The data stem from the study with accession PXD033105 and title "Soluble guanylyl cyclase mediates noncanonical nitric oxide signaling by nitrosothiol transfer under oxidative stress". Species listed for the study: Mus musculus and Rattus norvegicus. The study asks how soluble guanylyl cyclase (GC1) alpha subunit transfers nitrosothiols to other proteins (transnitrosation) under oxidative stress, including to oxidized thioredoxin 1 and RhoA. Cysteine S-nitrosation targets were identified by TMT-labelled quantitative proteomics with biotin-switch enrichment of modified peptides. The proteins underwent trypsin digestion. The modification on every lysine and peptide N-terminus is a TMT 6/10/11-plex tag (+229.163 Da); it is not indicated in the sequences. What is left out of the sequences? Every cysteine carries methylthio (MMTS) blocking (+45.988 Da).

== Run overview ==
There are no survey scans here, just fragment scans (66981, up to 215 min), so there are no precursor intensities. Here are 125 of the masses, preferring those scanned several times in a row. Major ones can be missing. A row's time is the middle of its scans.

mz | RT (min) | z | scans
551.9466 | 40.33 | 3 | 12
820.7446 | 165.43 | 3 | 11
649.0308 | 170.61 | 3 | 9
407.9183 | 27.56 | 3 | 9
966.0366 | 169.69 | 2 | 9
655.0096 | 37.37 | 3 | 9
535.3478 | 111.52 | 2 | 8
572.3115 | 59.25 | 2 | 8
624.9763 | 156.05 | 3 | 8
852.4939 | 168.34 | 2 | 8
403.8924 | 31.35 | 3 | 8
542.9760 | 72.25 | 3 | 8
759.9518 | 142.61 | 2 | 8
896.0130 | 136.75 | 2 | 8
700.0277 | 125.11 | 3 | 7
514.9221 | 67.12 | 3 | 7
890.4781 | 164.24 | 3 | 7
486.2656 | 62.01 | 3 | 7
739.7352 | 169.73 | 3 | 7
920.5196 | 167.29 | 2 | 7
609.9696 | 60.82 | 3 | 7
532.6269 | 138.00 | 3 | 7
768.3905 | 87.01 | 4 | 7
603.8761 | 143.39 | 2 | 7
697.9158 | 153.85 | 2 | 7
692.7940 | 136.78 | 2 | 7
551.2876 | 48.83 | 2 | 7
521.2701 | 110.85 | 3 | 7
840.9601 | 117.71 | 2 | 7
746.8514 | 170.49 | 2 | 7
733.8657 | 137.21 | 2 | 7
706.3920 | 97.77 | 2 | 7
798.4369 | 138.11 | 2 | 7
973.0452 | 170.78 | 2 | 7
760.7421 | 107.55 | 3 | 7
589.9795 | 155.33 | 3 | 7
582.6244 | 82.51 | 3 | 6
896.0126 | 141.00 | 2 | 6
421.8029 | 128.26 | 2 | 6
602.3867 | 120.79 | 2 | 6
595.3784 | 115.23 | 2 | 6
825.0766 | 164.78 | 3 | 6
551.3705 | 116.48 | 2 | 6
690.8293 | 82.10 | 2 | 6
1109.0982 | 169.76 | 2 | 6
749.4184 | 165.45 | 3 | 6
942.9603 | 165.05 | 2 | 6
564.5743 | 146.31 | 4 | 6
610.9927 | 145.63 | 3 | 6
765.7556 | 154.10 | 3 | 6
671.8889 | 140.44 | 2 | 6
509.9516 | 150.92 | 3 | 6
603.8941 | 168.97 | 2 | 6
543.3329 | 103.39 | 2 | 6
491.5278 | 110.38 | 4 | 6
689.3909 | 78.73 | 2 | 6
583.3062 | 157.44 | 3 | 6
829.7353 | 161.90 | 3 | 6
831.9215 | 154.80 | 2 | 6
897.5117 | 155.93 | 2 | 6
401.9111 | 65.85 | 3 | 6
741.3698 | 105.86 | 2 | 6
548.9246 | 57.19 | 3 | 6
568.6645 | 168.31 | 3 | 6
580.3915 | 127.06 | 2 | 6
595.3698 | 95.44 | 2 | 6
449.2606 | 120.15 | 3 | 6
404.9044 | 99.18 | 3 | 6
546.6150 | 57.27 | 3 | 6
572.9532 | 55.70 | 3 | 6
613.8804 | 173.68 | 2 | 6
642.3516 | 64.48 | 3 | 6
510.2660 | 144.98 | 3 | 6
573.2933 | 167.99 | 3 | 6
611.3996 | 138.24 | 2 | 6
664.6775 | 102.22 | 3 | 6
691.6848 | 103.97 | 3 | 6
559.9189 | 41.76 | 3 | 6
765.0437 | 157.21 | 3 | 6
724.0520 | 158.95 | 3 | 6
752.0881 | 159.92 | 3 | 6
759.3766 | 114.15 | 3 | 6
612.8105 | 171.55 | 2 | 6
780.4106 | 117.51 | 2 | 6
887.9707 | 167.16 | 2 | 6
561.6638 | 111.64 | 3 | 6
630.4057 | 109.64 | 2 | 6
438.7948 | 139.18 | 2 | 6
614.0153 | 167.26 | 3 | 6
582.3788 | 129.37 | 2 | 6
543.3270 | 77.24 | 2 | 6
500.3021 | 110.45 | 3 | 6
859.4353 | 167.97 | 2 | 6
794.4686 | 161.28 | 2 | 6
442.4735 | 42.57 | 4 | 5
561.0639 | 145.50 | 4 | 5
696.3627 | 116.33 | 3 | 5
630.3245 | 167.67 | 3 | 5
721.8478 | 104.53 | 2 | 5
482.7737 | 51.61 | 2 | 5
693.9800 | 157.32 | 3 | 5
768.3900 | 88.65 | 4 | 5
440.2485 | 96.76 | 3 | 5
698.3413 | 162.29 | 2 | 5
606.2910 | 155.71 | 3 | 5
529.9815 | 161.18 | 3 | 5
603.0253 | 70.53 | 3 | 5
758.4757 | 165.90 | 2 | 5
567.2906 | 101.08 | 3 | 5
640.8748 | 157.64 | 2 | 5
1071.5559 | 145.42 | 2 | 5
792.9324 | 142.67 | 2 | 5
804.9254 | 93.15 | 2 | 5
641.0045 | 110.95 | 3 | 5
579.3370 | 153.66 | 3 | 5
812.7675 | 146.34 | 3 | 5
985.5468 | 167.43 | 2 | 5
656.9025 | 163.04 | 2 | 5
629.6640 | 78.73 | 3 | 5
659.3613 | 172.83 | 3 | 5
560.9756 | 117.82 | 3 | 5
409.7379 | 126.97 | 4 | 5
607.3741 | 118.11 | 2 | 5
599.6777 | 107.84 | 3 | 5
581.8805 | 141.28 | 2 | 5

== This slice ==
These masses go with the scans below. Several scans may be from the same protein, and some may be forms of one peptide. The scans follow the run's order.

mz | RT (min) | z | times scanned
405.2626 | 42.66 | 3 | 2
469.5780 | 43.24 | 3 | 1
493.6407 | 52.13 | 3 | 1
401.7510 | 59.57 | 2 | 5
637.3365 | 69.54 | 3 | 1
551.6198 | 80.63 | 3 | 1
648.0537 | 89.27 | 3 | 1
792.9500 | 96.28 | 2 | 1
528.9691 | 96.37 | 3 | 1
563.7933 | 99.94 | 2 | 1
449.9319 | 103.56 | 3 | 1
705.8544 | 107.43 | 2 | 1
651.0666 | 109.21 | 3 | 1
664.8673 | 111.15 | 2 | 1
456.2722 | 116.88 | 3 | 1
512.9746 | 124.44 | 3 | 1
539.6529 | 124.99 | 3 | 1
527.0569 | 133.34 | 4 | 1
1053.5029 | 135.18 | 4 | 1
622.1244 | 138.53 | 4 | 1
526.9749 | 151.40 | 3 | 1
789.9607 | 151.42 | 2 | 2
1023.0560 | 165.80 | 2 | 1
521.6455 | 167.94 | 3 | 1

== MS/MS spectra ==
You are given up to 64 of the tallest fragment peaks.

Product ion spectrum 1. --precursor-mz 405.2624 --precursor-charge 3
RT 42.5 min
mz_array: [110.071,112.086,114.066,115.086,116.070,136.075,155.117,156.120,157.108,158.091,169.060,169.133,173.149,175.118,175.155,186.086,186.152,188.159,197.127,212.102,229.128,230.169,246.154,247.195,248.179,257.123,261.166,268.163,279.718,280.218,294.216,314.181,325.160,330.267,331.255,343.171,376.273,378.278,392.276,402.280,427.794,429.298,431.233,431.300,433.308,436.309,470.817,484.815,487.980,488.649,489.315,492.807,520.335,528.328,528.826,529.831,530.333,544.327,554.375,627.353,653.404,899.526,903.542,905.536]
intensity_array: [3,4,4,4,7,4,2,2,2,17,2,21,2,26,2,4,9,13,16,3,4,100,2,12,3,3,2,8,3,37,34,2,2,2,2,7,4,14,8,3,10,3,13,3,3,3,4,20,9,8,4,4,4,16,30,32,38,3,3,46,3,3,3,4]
Assignments:
230.169	whole tag
627.353	y6+
294.216	b1++
175.118	y1+
484.815	b5++
158.091	y1-NH3+
431.233	y4+
427.794	b4++
392.276	b3++
268.163	int PVA
343.171	y3-NH3+
229.128	y2-NH3+
520.335	b6++
112.086	imm. R-NH3
257.123	int ANA
157.108	y1-H2O+
246.154	y2+
314.181	y6++
Best hit: KPVANAR
Estimated probability: 0.95
From: Heterochromatin protein 1-binding protein 3 (Hp1bp3, Q6P747, Rattus norvegicus)

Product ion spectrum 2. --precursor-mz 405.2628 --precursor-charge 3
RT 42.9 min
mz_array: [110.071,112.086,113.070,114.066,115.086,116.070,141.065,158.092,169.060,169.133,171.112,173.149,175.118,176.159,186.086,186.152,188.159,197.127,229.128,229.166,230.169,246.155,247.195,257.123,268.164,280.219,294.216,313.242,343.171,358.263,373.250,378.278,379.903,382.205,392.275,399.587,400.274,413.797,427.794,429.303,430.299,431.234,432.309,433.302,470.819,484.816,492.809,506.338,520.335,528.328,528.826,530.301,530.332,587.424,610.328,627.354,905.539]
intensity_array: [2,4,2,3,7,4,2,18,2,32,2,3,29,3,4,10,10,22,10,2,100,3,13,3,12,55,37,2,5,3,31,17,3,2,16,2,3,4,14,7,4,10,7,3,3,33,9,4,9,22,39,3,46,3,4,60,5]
Same precursor as scan 1 and at about the same time. Recurring here: that scan's b3++, b4++, b5++, b6++, y1+, y2+, y4+ and y6+.
Assignments:
230.169	whole tag
627.354	y6+
294.216	b1++
484.816	b5++
175.118	y1+
158.092	y1-NH3+
392.275	b3++
427.794	b4++
268.164	int PVA
431.234	y4+
229.128	y2-NH3+
520.335	b6++
343.171	y3-NH3+
610.328	y6-NH3+
112.086	imm. R-NH3
246.155	y2+
587.424	b1+
257.123	int ANA
530.301	y5+
399.587	parent-NH3+++
382.205	int PVAN
Best hit: KPVANAR
Estimated probability: 0.99
From: Heterochromatin protein 1-binding protein 3 (Hp1bp3, Q6P747, Rattus norvegicus)

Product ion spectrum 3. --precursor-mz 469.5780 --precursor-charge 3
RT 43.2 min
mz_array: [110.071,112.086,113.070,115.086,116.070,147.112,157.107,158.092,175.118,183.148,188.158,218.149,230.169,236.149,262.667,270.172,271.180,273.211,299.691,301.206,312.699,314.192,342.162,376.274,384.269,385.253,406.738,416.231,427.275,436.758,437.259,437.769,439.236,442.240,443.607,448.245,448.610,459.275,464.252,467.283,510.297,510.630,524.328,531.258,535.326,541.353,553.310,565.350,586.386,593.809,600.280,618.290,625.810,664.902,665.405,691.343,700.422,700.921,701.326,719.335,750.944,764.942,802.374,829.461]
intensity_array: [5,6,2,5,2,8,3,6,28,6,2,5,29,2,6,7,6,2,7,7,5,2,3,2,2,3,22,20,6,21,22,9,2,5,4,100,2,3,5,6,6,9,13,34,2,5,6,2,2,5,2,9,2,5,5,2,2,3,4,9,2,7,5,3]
Assignments:
448.245	parent-CH4SO+++
531.258	b3+
230.169	whole tag
175.118	y1+
416.231	b2+
524.328	y4-NH3+
618.290	b4+
719.335	b5+
301.206	b1+
158.092	y1-NH3+
427.275	y3-NH3+
112.086	imm. R-NH3
271.180	y4++
262.667	y4-NH3++
541.353	y4+
802.374	b6-CH4SO+
701.326	b5-H2O+
157.107	y1-H2O+
691.343	a5+
314.192	y2-NH3+
600.280	b4-H2O+
273.211	a1+
Best hit: ADDSTM[Oxidation]PIRR
Estimated probability: 0.99
From: Heterochromatin protein 1-binding protein 3 (Hp1bp3, Q6P747, Rattus norvegicus)

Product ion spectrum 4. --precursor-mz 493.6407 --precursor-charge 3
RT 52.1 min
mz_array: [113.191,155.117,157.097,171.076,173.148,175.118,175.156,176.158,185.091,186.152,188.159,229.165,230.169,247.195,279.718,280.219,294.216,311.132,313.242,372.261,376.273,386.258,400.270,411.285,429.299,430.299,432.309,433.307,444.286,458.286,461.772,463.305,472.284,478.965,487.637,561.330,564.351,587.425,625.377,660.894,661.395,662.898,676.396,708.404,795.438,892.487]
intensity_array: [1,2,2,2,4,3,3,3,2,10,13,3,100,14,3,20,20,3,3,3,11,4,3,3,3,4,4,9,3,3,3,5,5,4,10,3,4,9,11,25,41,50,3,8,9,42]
Assignments:
230.169	whole tag
892.487	y7+
294.216	b1++
376.273	y1+
487.637	parent-H2O+++
795.438	y6+
587.425	b1+
708.404	y5+
463.305	y2+
564.351	y3+
386.258	b3++
458.286	b5++
Best hit: KPSGSTSK
Estimated probability: 0.99
From: Heterochromatin protein 1-binding protein 3 (Hp1bp3, Q6P747, Rattus norvegicus)

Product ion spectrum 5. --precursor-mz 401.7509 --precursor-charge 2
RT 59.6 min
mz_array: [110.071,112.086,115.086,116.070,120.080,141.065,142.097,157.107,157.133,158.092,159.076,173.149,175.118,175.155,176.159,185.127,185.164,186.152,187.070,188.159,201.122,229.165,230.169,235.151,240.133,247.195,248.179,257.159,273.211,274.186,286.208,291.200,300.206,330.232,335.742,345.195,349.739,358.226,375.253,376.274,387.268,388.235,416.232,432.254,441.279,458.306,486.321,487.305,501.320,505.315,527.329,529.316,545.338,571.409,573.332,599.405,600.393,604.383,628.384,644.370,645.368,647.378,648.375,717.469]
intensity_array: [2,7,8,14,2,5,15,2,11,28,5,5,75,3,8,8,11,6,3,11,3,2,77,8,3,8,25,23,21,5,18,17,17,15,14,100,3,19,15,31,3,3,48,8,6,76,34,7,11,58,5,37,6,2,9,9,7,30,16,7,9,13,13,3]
Assignments: no assignments
Best hit: no reliable match

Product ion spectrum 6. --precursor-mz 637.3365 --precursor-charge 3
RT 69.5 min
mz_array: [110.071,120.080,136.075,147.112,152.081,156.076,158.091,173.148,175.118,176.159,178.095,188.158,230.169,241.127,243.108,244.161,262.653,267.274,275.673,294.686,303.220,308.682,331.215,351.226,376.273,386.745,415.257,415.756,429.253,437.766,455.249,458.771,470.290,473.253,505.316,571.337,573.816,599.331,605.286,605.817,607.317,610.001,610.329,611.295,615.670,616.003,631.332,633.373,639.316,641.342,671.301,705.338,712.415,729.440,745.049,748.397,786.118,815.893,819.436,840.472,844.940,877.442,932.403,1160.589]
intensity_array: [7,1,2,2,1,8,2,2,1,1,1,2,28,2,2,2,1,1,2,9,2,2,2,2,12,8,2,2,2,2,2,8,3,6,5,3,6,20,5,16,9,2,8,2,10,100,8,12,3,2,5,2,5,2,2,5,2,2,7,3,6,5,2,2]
Assignments:
616.003	parent-CH4SO+++
230.169	whole tag
599.331	b3-NH3+
376.273	y1+
633.373	y3+
631.332	parent-H2O+++
819.436	y5+
748.397	y4+
505.316	y2+
712.415	b4-NH3+
639.316	b9++
840.472	b5-NH3+
470.290	b2-NH3+
729.440	b4+
429.253	b5++
331.215	b1+
244.161	b2++
308.682	b3++
303.220	a1+
Best hit: TRELQSM[Oxidation]ADQEK
Estimated probability: 0.99
From: Pyrroline-5-carboxylate reductase 2 (Pycr2, Q6AY23, Rattus norvegicus)

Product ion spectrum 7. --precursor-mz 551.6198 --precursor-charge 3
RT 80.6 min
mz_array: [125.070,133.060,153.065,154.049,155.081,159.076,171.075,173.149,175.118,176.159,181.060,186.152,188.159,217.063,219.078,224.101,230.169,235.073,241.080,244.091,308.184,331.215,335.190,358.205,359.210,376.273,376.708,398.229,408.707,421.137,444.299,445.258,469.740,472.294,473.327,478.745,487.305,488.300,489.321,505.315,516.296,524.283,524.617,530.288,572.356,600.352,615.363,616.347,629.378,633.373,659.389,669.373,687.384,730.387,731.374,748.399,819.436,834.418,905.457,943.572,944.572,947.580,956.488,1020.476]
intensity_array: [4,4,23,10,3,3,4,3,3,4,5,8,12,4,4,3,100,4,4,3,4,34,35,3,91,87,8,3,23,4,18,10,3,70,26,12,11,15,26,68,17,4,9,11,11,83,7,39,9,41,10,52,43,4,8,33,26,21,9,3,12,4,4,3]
Against scan 6, this peptide measures about 257.15 Da lighter. The peaks in common include scan 6's y1+, y2+, y3+, y4+ and y5+. Moved by the same mass: that scan's b4+ to 472.294 (b2+ here).
Assignments:
230.169	whole tag
359.210	b1+
376.273	y1+
600.352	b3+
472.294	b2+
505.315	y2+
669.373	b4-H2O+
687.384	b4+
633.373	y3+
616.347	y3-NH3+
331.215	a1+
748.399	y4+
819.436	y5+
834.418	b5+
444.299	a2+
487.305	y2-H2O+
530.288	parent-CH4SO+++
572.356	a3+
659.389	a4+
905.457	b6+
731.374	y4-NH3+
615.363	y3-H2O+
730.387	y4-H2O+
219.078	int M[Oxidation]A
235.073	int SM[Oxidation]
956.488	b7-CH4SO+
217.063	int SM[Oxidation]-H2O
421.137	int SM[Oxidation]AD
308.184	y3-H2O++
244.091	int DQ
1020.476	b7+
Best hit: ELQSM[Oxidation]ADQEK
Estimated probability: 0.99
From: Pyrroline-5-carboxylate reductase 2 (Pycr2, Q6AY23, Rattus norvegicus)

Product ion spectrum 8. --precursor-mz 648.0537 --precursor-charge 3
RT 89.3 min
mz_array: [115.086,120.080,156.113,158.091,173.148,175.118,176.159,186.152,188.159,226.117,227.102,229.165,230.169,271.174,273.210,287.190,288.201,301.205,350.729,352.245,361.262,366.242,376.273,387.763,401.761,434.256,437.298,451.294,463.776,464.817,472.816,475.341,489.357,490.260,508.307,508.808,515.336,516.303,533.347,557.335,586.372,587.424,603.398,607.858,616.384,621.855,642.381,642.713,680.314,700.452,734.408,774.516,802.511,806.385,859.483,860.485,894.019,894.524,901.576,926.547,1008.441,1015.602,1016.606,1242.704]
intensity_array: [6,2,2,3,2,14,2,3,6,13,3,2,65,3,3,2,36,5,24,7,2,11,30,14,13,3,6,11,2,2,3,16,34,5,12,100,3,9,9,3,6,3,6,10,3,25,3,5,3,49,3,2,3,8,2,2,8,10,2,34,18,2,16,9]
Assignments:
508.808	b6++
230.169	whole tag
700.452	y4+
926.547	y6+
376.273	y1+
621.855	b8++
350.729	y4++
1016.606	b6+
475.341	y2+
226.117	int PQ
401.761	b4++
366.242	b3++
451.294	b5++
1242.704	b8+
603.398	y3+
586.372	y3-NH3+
642.713	parent-NH3+++ M+1
587.424	b1+
642.381	parent-NH3+++
557.335	b7++
802.511	b4+
734.408	b10++
227.102	int PE
774.516	a4+
901.576	b5+
463.776	y6++
Best hit: KGSAVDPEPQVK
Estimated probability: 0.99
From: Heterochromatin protein 1-binding protein 3 (Hp1bp3, Q6P747, Rattus norvegicus)

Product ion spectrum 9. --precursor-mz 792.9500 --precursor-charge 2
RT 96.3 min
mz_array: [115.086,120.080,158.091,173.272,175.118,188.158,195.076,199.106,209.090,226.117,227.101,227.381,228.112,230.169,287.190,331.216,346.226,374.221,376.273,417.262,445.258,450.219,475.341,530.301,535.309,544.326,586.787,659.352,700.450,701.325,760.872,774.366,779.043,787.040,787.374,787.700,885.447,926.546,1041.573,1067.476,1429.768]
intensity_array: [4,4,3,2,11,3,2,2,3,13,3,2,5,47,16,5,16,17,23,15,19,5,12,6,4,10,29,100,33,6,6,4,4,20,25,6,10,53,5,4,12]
Relative to scan 8, this peptide measures about 357.25 Da lighter. The peaks in common include that scan's y1+, y2+, y4+ and y6+. Moved by the same mass: that scan's b4+ to 445.258 (b3+ here), b5+ to 544.326 (b4+ here), b6+ to 659.352 (b5+ here), b8+ to 885.447 (b7+ here).
Assignments:
659.352	b5+
926.546	y6+
230.169	whole tag
700.450	y4+
376.273	y1+
445.258	b3+
374.221	b2+
287.190	b1+
346.226	a2+
417.262	a3+
226.117	int PQ
475.341	y2+
544.326	b4+
885.447	b7+
1041.573	y7+
227.101	int PE
209.090	int PE-H2O
199.106	int PE-CO
Best hit: GSAVDPEPQVK
Estimated probability: 0.99
From: Heterochromatin protein 1-binding protein 3 (Hp1bp3, Q6P747, Rattus norvegicus)

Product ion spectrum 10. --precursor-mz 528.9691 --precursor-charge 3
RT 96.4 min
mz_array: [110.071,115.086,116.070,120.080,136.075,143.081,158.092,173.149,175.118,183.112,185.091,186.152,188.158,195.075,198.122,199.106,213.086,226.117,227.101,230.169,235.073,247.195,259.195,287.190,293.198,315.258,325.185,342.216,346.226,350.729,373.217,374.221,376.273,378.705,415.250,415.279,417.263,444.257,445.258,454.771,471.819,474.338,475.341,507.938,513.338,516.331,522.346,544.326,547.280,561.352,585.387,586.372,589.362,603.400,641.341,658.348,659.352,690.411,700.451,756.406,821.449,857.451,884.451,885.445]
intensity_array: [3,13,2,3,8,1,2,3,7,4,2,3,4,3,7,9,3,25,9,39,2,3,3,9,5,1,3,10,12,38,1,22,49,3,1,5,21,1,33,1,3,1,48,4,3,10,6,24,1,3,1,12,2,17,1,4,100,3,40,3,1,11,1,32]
The same neutral mass as scan 9, in a different charge state and at about the same time. The peaks in common include scan 9's b2+, b3+, b4+, b5+, b7+, y1+, y2+ and y4+.
Assignments:
659.352	b5+
376.273	y1+
475.341	y2+
700.451	y4+
230.169	whole tag
350.729	y4++
445.258	b3+
885.445	b7+
226.117	int PQ
544.326	b4+
374.221	b2+
417.263	a3+
603.400	y3+
586.372	y3-NH3+
346.226	a2+
857.451	a7+
342.216	y4-NH3++
516.331	a4+
287.190	b1+
199.106	int PE-CO
227.101	int PE
198.122	int PQ-CO
325.185	int PQV
756.406	b6+
259.195	a1+
213.086	int DP
185.091	int DP-CO
585.387	y3-H2O+
454.771	y6-H2O++
641.341	b5-H2O+
415.250	y5++
Best hit: GSAVDPEPQVK
Estimated probability: 0.99
From: Heterochromatin protein 1-binding protein 3 (Hp1bp3, Q6P747, Rattus norvegicus)

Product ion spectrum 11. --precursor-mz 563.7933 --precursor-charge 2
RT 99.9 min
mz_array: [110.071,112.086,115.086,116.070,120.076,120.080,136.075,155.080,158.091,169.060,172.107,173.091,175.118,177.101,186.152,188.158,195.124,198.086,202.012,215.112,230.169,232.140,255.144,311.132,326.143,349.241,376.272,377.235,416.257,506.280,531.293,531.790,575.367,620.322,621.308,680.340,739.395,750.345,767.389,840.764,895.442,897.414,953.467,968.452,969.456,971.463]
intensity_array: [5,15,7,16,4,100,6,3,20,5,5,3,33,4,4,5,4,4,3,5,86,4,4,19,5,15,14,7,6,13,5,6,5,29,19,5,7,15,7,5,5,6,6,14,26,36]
Assignments:
120.080	imm. F
230.169	whole tag
175.118	y1+
620.322	b4+
158.091	y1-NH3+
621.308	y6+
112.086	imm. R-NH3
750.345	y7+
349.241	a1+
506.280	b2+
739.395	a5+
767.389	b5+
377.235	b1+
895.442	b6+
215.112	y2-NH3+
232.140	y2+
Best hit: FEGGFQGR
Estimated probability: 0.99
From: Protein farnesyltransferase subunit beta (Fntb, Q02293, Rattus norvegicus)

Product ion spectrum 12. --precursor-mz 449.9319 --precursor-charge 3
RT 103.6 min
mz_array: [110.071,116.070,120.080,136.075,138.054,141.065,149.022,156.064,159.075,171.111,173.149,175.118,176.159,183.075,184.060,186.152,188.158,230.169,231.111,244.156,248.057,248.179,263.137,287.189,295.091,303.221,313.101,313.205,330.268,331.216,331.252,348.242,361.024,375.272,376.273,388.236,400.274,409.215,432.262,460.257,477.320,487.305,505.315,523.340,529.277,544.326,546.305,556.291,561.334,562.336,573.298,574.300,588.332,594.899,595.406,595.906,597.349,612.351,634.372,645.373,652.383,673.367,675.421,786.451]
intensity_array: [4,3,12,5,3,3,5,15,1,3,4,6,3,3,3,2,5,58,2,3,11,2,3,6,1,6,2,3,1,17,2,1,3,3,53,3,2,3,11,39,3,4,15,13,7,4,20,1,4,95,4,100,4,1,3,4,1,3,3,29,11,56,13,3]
Assignments:
574.300	b3+
562.336	y3+
230.169	whole tag
673.367	b4+
376.273	y1+
645.373	a4+
546.305	a3+
331.216	b1+
505.315	y2+
675.421	y4+
303.221	a1+
544.326	y3-H2O+
487.305	y2-H2O+
244.156	y2-H2O++
171.111	int LG
786.451	b5+
556.291	b3-H2O+
Best hit: TQDVLGEK
Estimated probability: 0.99
From: RCG46746 (rCG_46746, A6IX71, Rattus norvegicus)

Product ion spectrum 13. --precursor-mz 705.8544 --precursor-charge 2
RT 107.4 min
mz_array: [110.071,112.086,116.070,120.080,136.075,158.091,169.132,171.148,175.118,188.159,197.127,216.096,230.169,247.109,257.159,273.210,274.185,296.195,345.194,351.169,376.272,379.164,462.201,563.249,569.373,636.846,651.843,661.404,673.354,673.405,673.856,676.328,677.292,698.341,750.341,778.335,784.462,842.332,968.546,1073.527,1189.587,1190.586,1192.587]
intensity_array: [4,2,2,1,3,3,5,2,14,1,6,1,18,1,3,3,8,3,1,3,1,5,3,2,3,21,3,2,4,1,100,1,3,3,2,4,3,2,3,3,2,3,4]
Assignments:
673.856	parent-CH4SO++
230.169	whole tag
175.118	y1+
274.185	y2+
379.164	b1+
778.335	b5-CH4SO+
569.373	y5+
257.159	y2-NH3+
158.091	y1-NH3+
462.201	b2-CH4SO+
677.292	b4-CH4SO+
784.462	y7+
351.169	a1+
1073.527	b8-CH4SO+
968.546	y9-CH4SO+
112.086	imm. R-NH3
842.332	b5+
563.249	b3-CH4SO+
Best hit: CM[Oxidation]TNTPVVVR
Estimated probability: 0.99
From: Pyrroline-5-carboxylate reductase 2 (Pycr2, Q6AY23, Rattus norvegicus) (or a close relative)

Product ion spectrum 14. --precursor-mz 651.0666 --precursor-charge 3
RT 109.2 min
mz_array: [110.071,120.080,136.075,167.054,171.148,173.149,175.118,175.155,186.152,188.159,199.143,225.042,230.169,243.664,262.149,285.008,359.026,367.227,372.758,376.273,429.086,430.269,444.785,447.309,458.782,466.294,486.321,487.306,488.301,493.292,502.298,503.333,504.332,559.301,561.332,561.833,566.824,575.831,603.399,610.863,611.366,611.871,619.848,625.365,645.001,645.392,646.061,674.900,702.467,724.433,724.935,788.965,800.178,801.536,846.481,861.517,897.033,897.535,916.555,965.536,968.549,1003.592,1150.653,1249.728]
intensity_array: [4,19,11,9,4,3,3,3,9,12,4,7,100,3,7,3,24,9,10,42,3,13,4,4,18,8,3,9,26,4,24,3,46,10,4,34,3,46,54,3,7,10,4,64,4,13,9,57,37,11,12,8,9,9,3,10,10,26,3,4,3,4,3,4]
Assignments:
230.169	whole tag
625.365	b9++
674.900	b10++
603.399	y3+
575.831	b8++
504.332	y2+
376.273	y1+
702.467	y4+
502.298	b7++
120.080	imm. F
458.782	b6++
645.392	parent-NH3+++
430.269	b5++
724.935	b11++ M+1
724.433	b11++
487.306	y2-NH3+
801.536	y5+
466.294	y6-NH3++
1003.592	b7+
1249.728	b9+
199.143	int VV
171.148	int VV-CO
493.292	b7-H2O++
1150.653	b8+
566.824	b8-H2O++
486.321	y2-H2O+
916.555	b6+
Best hit: GKGASGSFVVVQK
Estimated probability: 0.99
From: Heterochromatin protein 1-binding protein 3 (Hp1bp3, Q6P747, Rattus norvegicus)

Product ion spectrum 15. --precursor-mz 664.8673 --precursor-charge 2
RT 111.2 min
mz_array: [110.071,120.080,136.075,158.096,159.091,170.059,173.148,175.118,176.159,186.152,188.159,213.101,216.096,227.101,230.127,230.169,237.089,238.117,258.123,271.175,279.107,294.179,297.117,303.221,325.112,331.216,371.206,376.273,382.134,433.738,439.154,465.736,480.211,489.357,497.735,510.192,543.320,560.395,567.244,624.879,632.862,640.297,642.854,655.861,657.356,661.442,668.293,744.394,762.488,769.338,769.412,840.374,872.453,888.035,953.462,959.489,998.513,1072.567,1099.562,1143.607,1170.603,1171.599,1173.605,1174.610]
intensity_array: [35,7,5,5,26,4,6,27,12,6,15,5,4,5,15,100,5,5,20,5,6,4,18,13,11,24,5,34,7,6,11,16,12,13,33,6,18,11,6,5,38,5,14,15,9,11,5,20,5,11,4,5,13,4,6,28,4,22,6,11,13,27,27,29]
Assignments:
230.169	whole tag
376.273	y1+
331.216	b1+
655.861	parent-H2O++
303.221	a1+
489.357	y2+
480.211	b2+
661.442	y4+
769.338	b5+
560.395	y3+
953.462	b7+
567.244	b3+
668.293	b4+
762.488	y5+
840.374	b6+
640.297	a4+
998.513	y7+
Best hit: TCSTTALK
Estimated probability: 0.99
From: Heterochromatin protein 1-binding protein 3 (Hp1bp3, Q6P747, Rattus norvegicus)

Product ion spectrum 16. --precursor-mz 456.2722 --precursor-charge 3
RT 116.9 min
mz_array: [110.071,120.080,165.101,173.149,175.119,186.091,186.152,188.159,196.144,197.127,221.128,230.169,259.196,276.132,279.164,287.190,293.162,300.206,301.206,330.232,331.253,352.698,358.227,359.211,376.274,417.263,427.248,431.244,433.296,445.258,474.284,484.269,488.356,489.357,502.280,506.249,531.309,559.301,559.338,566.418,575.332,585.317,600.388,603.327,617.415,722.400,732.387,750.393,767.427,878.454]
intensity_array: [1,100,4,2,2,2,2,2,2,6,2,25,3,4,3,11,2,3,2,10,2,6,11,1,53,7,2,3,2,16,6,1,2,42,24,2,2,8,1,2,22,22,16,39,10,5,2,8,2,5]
Assignments:
120.080	imm. F
376.274	y1+
489.357	y2+
603.327	b5+
230.169	whole tag
502.280	b4+
585.317	b5-H2O+
575.332	a5+
445.258	b3+
600.388	y3-NH3+
287.190	b1+
358.227	b2+
617.415	y3+
330.232	a2+
750.393	b6+
417.263	a3+
474.284	a4+
722.400	a6+
878.454	b7+
276.132	int FQ
259.196	a1+
427.248	b3-H2O+
732.387	b6-H2O+
484.269	b4-H2O+
Best hit: GASGTFQLK
Estimated probability: 0.99
From: Heterochromatin protein 1-binding protein 3 (Hp1bp3, Q6P747, Rattus norvegicus)

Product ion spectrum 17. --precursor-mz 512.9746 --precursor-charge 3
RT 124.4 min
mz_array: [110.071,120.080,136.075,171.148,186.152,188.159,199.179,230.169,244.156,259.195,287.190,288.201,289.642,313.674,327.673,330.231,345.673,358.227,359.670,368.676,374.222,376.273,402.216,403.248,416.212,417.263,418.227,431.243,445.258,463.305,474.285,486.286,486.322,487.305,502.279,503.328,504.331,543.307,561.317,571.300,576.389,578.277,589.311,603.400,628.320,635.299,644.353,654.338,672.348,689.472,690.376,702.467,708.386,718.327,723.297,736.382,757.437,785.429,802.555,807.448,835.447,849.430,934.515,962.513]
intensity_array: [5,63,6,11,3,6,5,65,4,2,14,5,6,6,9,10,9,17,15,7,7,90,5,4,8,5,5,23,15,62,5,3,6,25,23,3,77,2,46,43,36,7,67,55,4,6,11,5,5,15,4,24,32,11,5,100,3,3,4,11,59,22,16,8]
Compared with scan 14, this peptide measures about 414.28 Da lighter. Shared peaks include that scan's y1+, y2+, y3+ and y4+. Shifted by that mass: that scan's b6+ to 502.279 (b4+ here), b7+ to 589.311 (b5+ here), b8+ to 736.382 (b6+ here), b9+ to 835.447 (b7+ here).
Assignments:
736.382	b6+
376.273	y1+
504.331	y2+
589.311	b5+
230.169	whole tag
120.080	imm. F
835.447	b7+
603.400	y3+
561.317	a5+
571.300	b5-H2O+
708.386	a6+
487.305	y2-NH3+
702.467	y4+
502.279	b4+
358.227	b2+
934.515	b8+
445.258	b3+
287.190	b1+
807.448	a7+
330.231	a2+
486.322	y2-H2O+
417.263	a3+
474.285	a4+
244.156	y2-NH3++
259.195	a1+
Best hit: GASGSFVVVQK
Estimated probability: 0.99
From: Heterochromatin protein 1-binding protein 3 (Hp1bp3, Q6P747, Rattus norvegicus)

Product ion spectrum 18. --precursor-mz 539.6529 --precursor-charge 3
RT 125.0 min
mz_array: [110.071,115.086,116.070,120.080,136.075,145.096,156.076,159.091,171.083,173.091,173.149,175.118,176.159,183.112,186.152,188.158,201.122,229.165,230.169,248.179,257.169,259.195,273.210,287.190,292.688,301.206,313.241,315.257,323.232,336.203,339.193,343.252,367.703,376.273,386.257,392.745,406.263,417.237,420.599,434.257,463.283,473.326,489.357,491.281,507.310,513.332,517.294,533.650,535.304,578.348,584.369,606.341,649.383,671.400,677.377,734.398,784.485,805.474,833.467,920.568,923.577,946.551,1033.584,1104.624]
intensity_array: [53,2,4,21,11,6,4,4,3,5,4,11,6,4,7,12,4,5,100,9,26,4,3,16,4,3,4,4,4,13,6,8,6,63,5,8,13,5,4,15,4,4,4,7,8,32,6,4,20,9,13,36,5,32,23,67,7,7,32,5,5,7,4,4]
Assignments:
230.169	whole tag
734.398	b6+
376.273	y1+
110.071	imm. H
606.341	b4+
513.332	y2+
833.467	b7+
671.400	y4+
257.169	y2++
677.377	b5+
120.080	imm. F
535.304	b3+
287.190	b1+
434.257	b2+
584.369	y3+
406.263	a2+
336.203	y4++
578.348	a4+
507.310	a3+
392.745	y5++
946.551	b8+
784.485	y5+
805.474	a7+
145.096	int TA-CO
517.294	b3-H2O+
649.383	a5+
173.091	int TA
292.688	y3++
1033.584	b9+
533.650	parent-H2O+++
201.122	int LS
183.112	int LS-H2O
1104.624	b10+
259.195	a1+
Best hit: GFTAAGVLSAHK
Estimated probability: 0.99
From: Pyrroline-5-carboxylate reductase 2 (Pycr2, Q6AY23, Rattus norvegicus)

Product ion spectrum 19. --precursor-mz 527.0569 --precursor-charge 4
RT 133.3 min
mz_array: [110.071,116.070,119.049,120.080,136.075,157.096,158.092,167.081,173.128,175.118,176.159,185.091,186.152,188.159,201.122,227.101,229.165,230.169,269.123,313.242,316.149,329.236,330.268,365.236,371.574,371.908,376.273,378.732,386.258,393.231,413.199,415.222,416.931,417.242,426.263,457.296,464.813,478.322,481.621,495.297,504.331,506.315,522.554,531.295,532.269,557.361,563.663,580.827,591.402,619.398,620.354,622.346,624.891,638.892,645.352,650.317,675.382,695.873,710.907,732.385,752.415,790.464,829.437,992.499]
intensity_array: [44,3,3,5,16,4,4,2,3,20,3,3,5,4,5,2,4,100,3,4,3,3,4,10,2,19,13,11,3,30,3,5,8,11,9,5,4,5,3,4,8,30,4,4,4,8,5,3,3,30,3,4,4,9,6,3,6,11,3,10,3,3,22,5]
Assignments:
230.169	whole tag
110.071	imm. H
393.231	b1+
506.315	b2+
619.398	b3+
829.437	y7+
175.118	y1+
371.908	b5+++
136.075	imm. Y
378.732	b4++
417.242	y3+
732.385	y6+
365.236	a1+
426.263	b6+++
638.892	b6++
557.361	b5++
675.382	y9++
645.352	y5+
415.222	y7++
478.322	a2+
201.122	int SL
563.663	b10+++
992.499	y8+
532.269	y4+
158.092	y1-NH3+
157.096	int PS-CO
522.554	parent-H2O++++
413.199	int PSLD
185.091	int PS
591.402	a3+
173.128	int SL-CO
316.149	int SLD
167.081	int PS-H2O
Best hit: YIIHKYPSLDLER
Estimated probability: 0.99
From: Heterochromatin protein 1-binding protein 3 (Hp1bp3, Q6P747, Rattus norvegicus)

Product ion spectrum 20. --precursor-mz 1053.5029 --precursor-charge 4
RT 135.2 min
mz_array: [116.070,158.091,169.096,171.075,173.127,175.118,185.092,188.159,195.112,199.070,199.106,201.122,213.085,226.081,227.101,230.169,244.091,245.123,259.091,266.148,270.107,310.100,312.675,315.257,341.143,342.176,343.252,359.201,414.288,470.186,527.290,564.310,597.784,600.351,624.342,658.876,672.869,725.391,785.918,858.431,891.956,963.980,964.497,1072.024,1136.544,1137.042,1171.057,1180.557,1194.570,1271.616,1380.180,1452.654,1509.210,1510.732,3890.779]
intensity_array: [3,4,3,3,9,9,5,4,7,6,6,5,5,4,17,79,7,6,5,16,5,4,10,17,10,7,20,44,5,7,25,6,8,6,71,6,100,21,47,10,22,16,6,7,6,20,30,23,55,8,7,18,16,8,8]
Assignments:
672.869	b8++
230.169	whole tag
624.342	y6+
1194.570	y11+
785.918	b10++
359.201	y3+
1171.057	b18-H2O++
527.290	y5+
891.956	b12++
725.391	y7+
343.252	b1+
1452.654	y13+
315.257	a1+
227.101	int PE
963.980	b14++
1509.210	b24++
266.148	int PPA
312.675	y6++
858.431	b6+
341.143	int PEN
175.118	y1+
173.127	int SI-CO
597.784	y11++
470.186	int EPEN
342.176	y3-NH3+
1072.024	b16++
244.091	int EN
195.112	int PP
1380.180	b22++
1136.544	b17++
199.106	int TP
245.123	y2-NH3+
600.351	b4+
414.288	b2+
259.091	int EE
213.085	int PD
201.122	int SI
270.107	int PDG
185.092	int PS
226.081	int EN-H2O
158.091	y1-NH3+
169.096	int PA
Best hit: LAEGEEEKPEPDGSSEESISTVEEPENETPPAPSR
Estimated probability: 0.99
From: Heterochromatin protein 1-binding protein 3 (Hp1bp3, Q6P747, Rattus norvegicus)

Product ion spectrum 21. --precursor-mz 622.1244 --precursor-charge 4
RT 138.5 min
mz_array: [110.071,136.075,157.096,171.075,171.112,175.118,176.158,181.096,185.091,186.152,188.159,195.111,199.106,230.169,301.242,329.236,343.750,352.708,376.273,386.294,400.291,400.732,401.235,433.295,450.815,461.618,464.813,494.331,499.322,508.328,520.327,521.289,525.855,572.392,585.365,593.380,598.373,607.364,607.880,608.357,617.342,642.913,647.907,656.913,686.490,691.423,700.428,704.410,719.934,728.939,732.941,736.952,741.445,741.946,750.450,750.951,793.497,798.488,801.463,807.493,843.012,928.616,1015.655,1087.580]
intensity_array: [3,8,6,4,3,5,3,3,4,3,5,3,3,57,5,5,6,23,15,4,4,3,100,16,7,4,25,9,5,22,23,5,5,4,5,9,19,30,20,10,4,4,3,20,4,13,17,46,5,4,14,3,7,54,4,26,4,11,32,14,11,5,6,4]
Assignments:
401.235	y6++
230.169	whole tag
741.946	b10-H2O++
704.410	y5+
801.463	y6+
750.951	b10++
464.813	b4++
352.708	y5++
520.327	y3+
508.328	b5++
656.913	b8++
598.373	b7-H2O++
700.428	b9++
433.295	y2+
376.273	y1+
807.493	b11++
691.423	b9-H2O++
798.488	b11-H2O++
843.012	b12++
157.096	int SP-CO
1015.655	b5+
343.750	b2++
329.236	b1+
499.322	b5-H2O++
928.616	b4+
301.242	a1+
400.291	b3++
185.091	int SP
686.490	b2+
195.111	int PP
199.106	int PT
171.112	int PT-CO
181.096	int PT-H2O
647.907	b8-H2O++
Best hit: VKLESPTVSTLAPPSSGK
Estimated probability: 0.99
From: Pyrroline-5-carboxylate reductase 2 (Pycr2, Q6AY23, Rattus norvegicus)

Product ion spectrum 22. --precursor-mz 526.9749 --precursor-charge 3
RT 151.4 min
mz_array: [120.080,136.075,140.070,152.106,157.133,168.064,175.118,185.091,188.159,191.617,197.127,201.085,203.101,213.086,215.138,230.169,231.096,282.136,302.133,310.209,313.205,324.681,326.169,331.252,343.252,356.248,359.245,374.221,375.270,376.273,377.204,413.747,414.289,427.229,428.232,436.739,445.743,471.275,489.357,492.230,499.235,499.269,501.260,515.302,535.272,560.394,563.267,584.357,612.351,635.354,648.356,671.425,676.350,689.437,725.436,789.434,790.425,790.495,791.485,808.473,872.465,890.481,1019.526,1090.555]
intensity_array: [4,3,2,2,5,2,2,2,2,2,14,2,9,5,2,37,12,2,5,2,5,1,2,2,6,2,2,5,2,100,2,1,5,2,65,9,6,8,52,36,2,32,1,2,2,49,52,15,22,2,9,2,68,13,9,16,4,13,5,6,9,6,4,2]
Assignments:
376.273	y1+
676.350	b4+
428.232	b2-CH4SO+
489.357	y2+
563.267	b3+
560.394	y3+
230.169	whole tag
492.230	b2+
499.269	b3-CH4SO+
612.351	b4-CH4SO+
789.434	b5+
197.127	int LT-H2O
689.437	y4+
231.096	int TE
203.101	int TE-CO
648.356	a4+
725.436	b5-CH4SO+
872.465	b6-H2O+
890.481	b6+
302.133	int TEA
213.086	int TE-H2O
1019.526	b7+
377.204	b1+
1090.555	b8+
671.425	y4-H2O+
535.272	a3+
215.138	int LT
201.085	int EA
359.245	y1-NH3+
Best hit: M[Oxidation]DAILTEAIK
Estimated probability: 0.99
From: Heterochromatin protein 1-binding protein 3 (Hp1bp3, Q6P747, Rattus norvegicus)

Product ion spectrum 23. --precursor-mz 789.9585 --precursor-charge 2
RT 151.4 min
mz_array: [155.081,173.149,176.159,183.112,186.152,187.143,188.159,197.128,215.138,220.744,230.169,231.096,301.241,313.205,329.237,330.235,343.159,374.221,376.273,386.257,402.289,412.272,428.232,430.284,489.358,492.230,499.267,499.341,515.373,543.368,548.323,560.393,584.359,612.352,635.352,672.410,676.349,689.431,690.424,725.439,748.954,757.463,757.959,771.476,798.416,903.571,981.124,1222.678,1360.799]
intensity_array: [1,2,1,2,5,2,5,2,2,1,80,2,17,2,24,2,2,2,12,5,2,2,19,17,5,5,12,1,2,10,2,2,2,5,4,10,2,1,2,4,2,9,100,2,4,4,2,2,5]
Same neutral mass as scan 22, at another charge and at about the same time. Shared peaks include that scan's b2+, b4+, y1+, y2+, y3+ and y4+.
Assignments:
757.959	parent-CH4SO++
230.169	whole tag
428.232	b2-CH4SO+
499.267	b3-CH4SO+
376.273	y1+
672.410	y4-NH3+
543.368	y3-NH3+
489.358	y2+
612.352	b4-CH4SO+
492.230	b2+
903.571	y6+
725.439	b5-CH4SO+
560.393	y3+
676.349	b4+
689.431	y4+
Best hit: M[Oxidation]DAILTEAIK
Estimated probability: 0.90
From: Heterochromatin protein 1-binding protein 3 (Hp1bp3, Q6P747, Rattus norvegicus)

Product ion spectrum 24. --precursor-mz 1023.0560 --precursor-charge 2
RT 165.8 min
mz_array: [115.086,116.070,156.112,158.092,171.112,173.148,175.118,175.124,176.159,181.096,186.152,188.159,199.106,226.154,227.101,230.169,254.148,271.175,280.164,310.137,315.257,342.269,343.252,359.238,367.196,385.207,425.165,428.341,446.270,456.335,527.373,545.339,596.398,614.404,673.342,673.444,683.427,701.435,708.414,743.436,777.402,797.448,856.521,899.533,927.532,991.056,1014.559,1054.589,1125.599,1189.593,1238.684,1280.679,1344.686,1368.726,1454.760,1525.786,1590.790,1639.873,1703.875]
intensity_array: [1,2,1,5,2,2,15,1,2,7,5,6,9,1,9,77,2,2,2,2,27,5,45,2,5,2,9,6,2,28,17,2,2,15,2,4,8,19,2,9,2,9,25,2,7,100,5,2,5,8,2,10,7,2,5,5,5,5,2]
Assignments:
991.056	parent-CH4SO++
230.169	whole tag
343.252	b1+
456.335	b2+
315.257	a1+
856.521	y8+
701.435	b5+
527.373	b3+
175.118	y1+
614.404	b4+
1280.679	y12-CH4SO+
199.106	int PT
227.101	int PE
743.436	y7+
1189.593	b9+
683.427	b5-H2O+
1344.686	y12+
181.096	int PT-H2O
927.532	b7+
428.341	a2+
1125.599	b9-CH4SO+
158.092	y1-NH3+
1525.786	y15-CH4SO+
673.444	a5+
271.175	y2-NH3+
171.112	int PT-CO
545.339	y5+
359.238	y3+
446.270	y4+
1054.589	y10-CH4SO+
1238.684	b10-CH4SO+
596.398	b4-H2O+
899.533	a7+
385.207	int PTVS
Best hit: IIASSPEM[Oxidation]DLPTVSALR
Estimated probability: 0.99
From: Pyrroline-5-carboxylate reductase 2 (Pycr2, Q6AY23, Rattus norvegicus)

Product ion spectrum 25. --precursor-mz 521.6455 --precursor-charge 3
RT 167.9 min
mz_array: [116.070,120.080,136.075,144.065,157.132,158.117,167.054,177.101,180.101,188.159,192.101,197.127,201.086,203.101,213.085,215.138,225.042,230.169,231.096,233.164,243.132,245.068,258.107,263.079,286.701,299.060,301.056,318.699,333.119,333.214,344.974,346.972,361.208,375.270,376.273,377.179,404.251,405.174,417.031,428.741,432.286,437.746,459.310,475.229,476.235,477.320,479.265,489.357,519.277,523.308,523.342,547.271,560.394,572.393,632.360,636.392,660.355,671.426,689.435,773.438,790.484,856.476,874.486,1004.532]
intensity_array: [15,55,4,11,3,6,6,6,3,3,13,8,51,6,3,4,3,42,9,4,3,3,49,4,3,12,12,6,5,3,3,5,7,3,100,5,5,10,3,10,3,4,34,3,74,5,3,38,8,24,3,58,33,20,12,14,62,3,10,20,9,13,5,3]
Compared with scan 23, this peptide measures about 15.99 Da lighter. Recurring here: that scan's y1+, y2+, y3+ and y4+. Shifted by that mass: scan 23's b2+ to 476.235, b4+ to 660.355.
Assignments:
376.273	y1+
476.235	b2+
660.355	b4+
547.271	b3+
201.086	int EA
230.169	whole tag
489.357	y2+
560.394	y3+
773.438	b5+
856.476	b6-H2O+
632.360	a4+
689.435	y4+
790.484	y5+
231.096	int TE
519.277	a3+
197.127	int LT-H2O
361.208	b1+
203.101	int TE-CO
874.486	b6+
215.138	int LT
333.214	a1+
213.085	int TE-H2O
671.426	y4-H2O+
Best hit: MDAILTEAIK
Estimated probability: 0.99
From: Heterochromatin protein 1-binding protein 3 (Hp1bp3, Q6P747, Rattus norvegicus)

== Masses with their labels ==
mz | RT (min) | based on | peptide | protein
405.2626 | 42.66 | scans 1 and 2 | KPVANAR | Hp1bp3
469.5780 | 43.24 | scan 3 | ADDSTM[Oxidation]PIRR | Hp1bp3
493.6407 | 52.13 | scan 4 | KPSGSTSK | Hp1bp3
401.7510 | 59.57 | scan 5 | unknown | -
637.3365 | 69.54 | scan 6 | TRELQSM[Oxidation]ADQEK | Pycr2
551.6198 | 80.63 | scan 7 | ELQSM[Oxidation]ADQEK | Pycr2
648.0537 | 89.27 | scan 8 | KGSAVDPEPQVK | Hp1bp3
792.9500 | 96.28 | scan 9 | GSAVDPEPQVK | Hp1bp3
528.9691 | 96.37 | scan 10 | GSAVDPEPQVK | Hp1bp3
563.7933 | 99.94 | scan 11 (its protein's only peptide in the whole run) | FEGGFQGR | Fntb (rests on one peptide)
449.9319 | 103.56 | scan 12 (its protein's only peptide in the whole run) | TQDVLGEK | RCG46746 (A6IX71) (rests on one peptide)
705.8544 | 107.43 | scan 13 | CM[Oxidation]TNTPVVVR | Pycr2 (or a close relative)
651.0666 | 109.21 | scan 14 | GKGASGSFVVVQK | Hp1bp3
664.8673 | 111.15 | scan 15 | TCSTTALK | Hp1bp3
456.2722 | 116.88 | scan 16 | GASGTFQLK | Hp1bp3
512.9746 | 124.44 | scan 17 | GASGSFVVVQK | Hp1bp3
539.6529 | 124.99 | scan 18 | GFTAAGVLSAHK | Pycr2
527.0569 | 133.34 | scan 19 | YIIHKYPSLDLER | Hp1bp3
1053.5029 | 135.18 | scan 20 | LAEGEEEKPEPDGSSEESISTVEEPENETPPAPSR | Hp1bp3
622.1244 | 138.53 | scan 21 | VKLESPTVSTLAPPSSGK | Pycr2
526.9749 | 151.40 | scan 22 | M[Oxidation]DAILTEAIK | Hp1bp3
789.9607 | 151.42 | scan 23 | M[Oxidation]DAILTEAIK | Hp1bp3
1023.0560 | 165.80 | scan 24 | IIASSPEM[Oxidation]DLPTVSALR | Pycr2
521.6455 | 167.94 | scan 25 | MDAILTEAIK | Hp1bp3

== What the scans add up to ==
- Scans 1, 2, 3, 4, 8, 9, 10, 14, 15, 16, 17, 19, 20, 22, 23 and 25: 12 peptides of Heterochromatin protein 1-binding protein 3 (Hp1bp3, Q6P747, Rattus norvegicus). These scans cover residues 34-43, 57-91, 161-170, 186-198, 221-233, 245-256, 319-327, 356-363 and 517-531 of its 553 residues.
- Scans 6, 7, 13, 18, 21 and 24: 6 peptides of Pyrroline-5-carboxylate reductase 2 (Pycr2, Q6AY23, Rattus norvegicus). These scans cover residues 18-46, 120-129, 265-276 and 290-307 of its 320 residues. 1 of the peptides could also come from a close relative.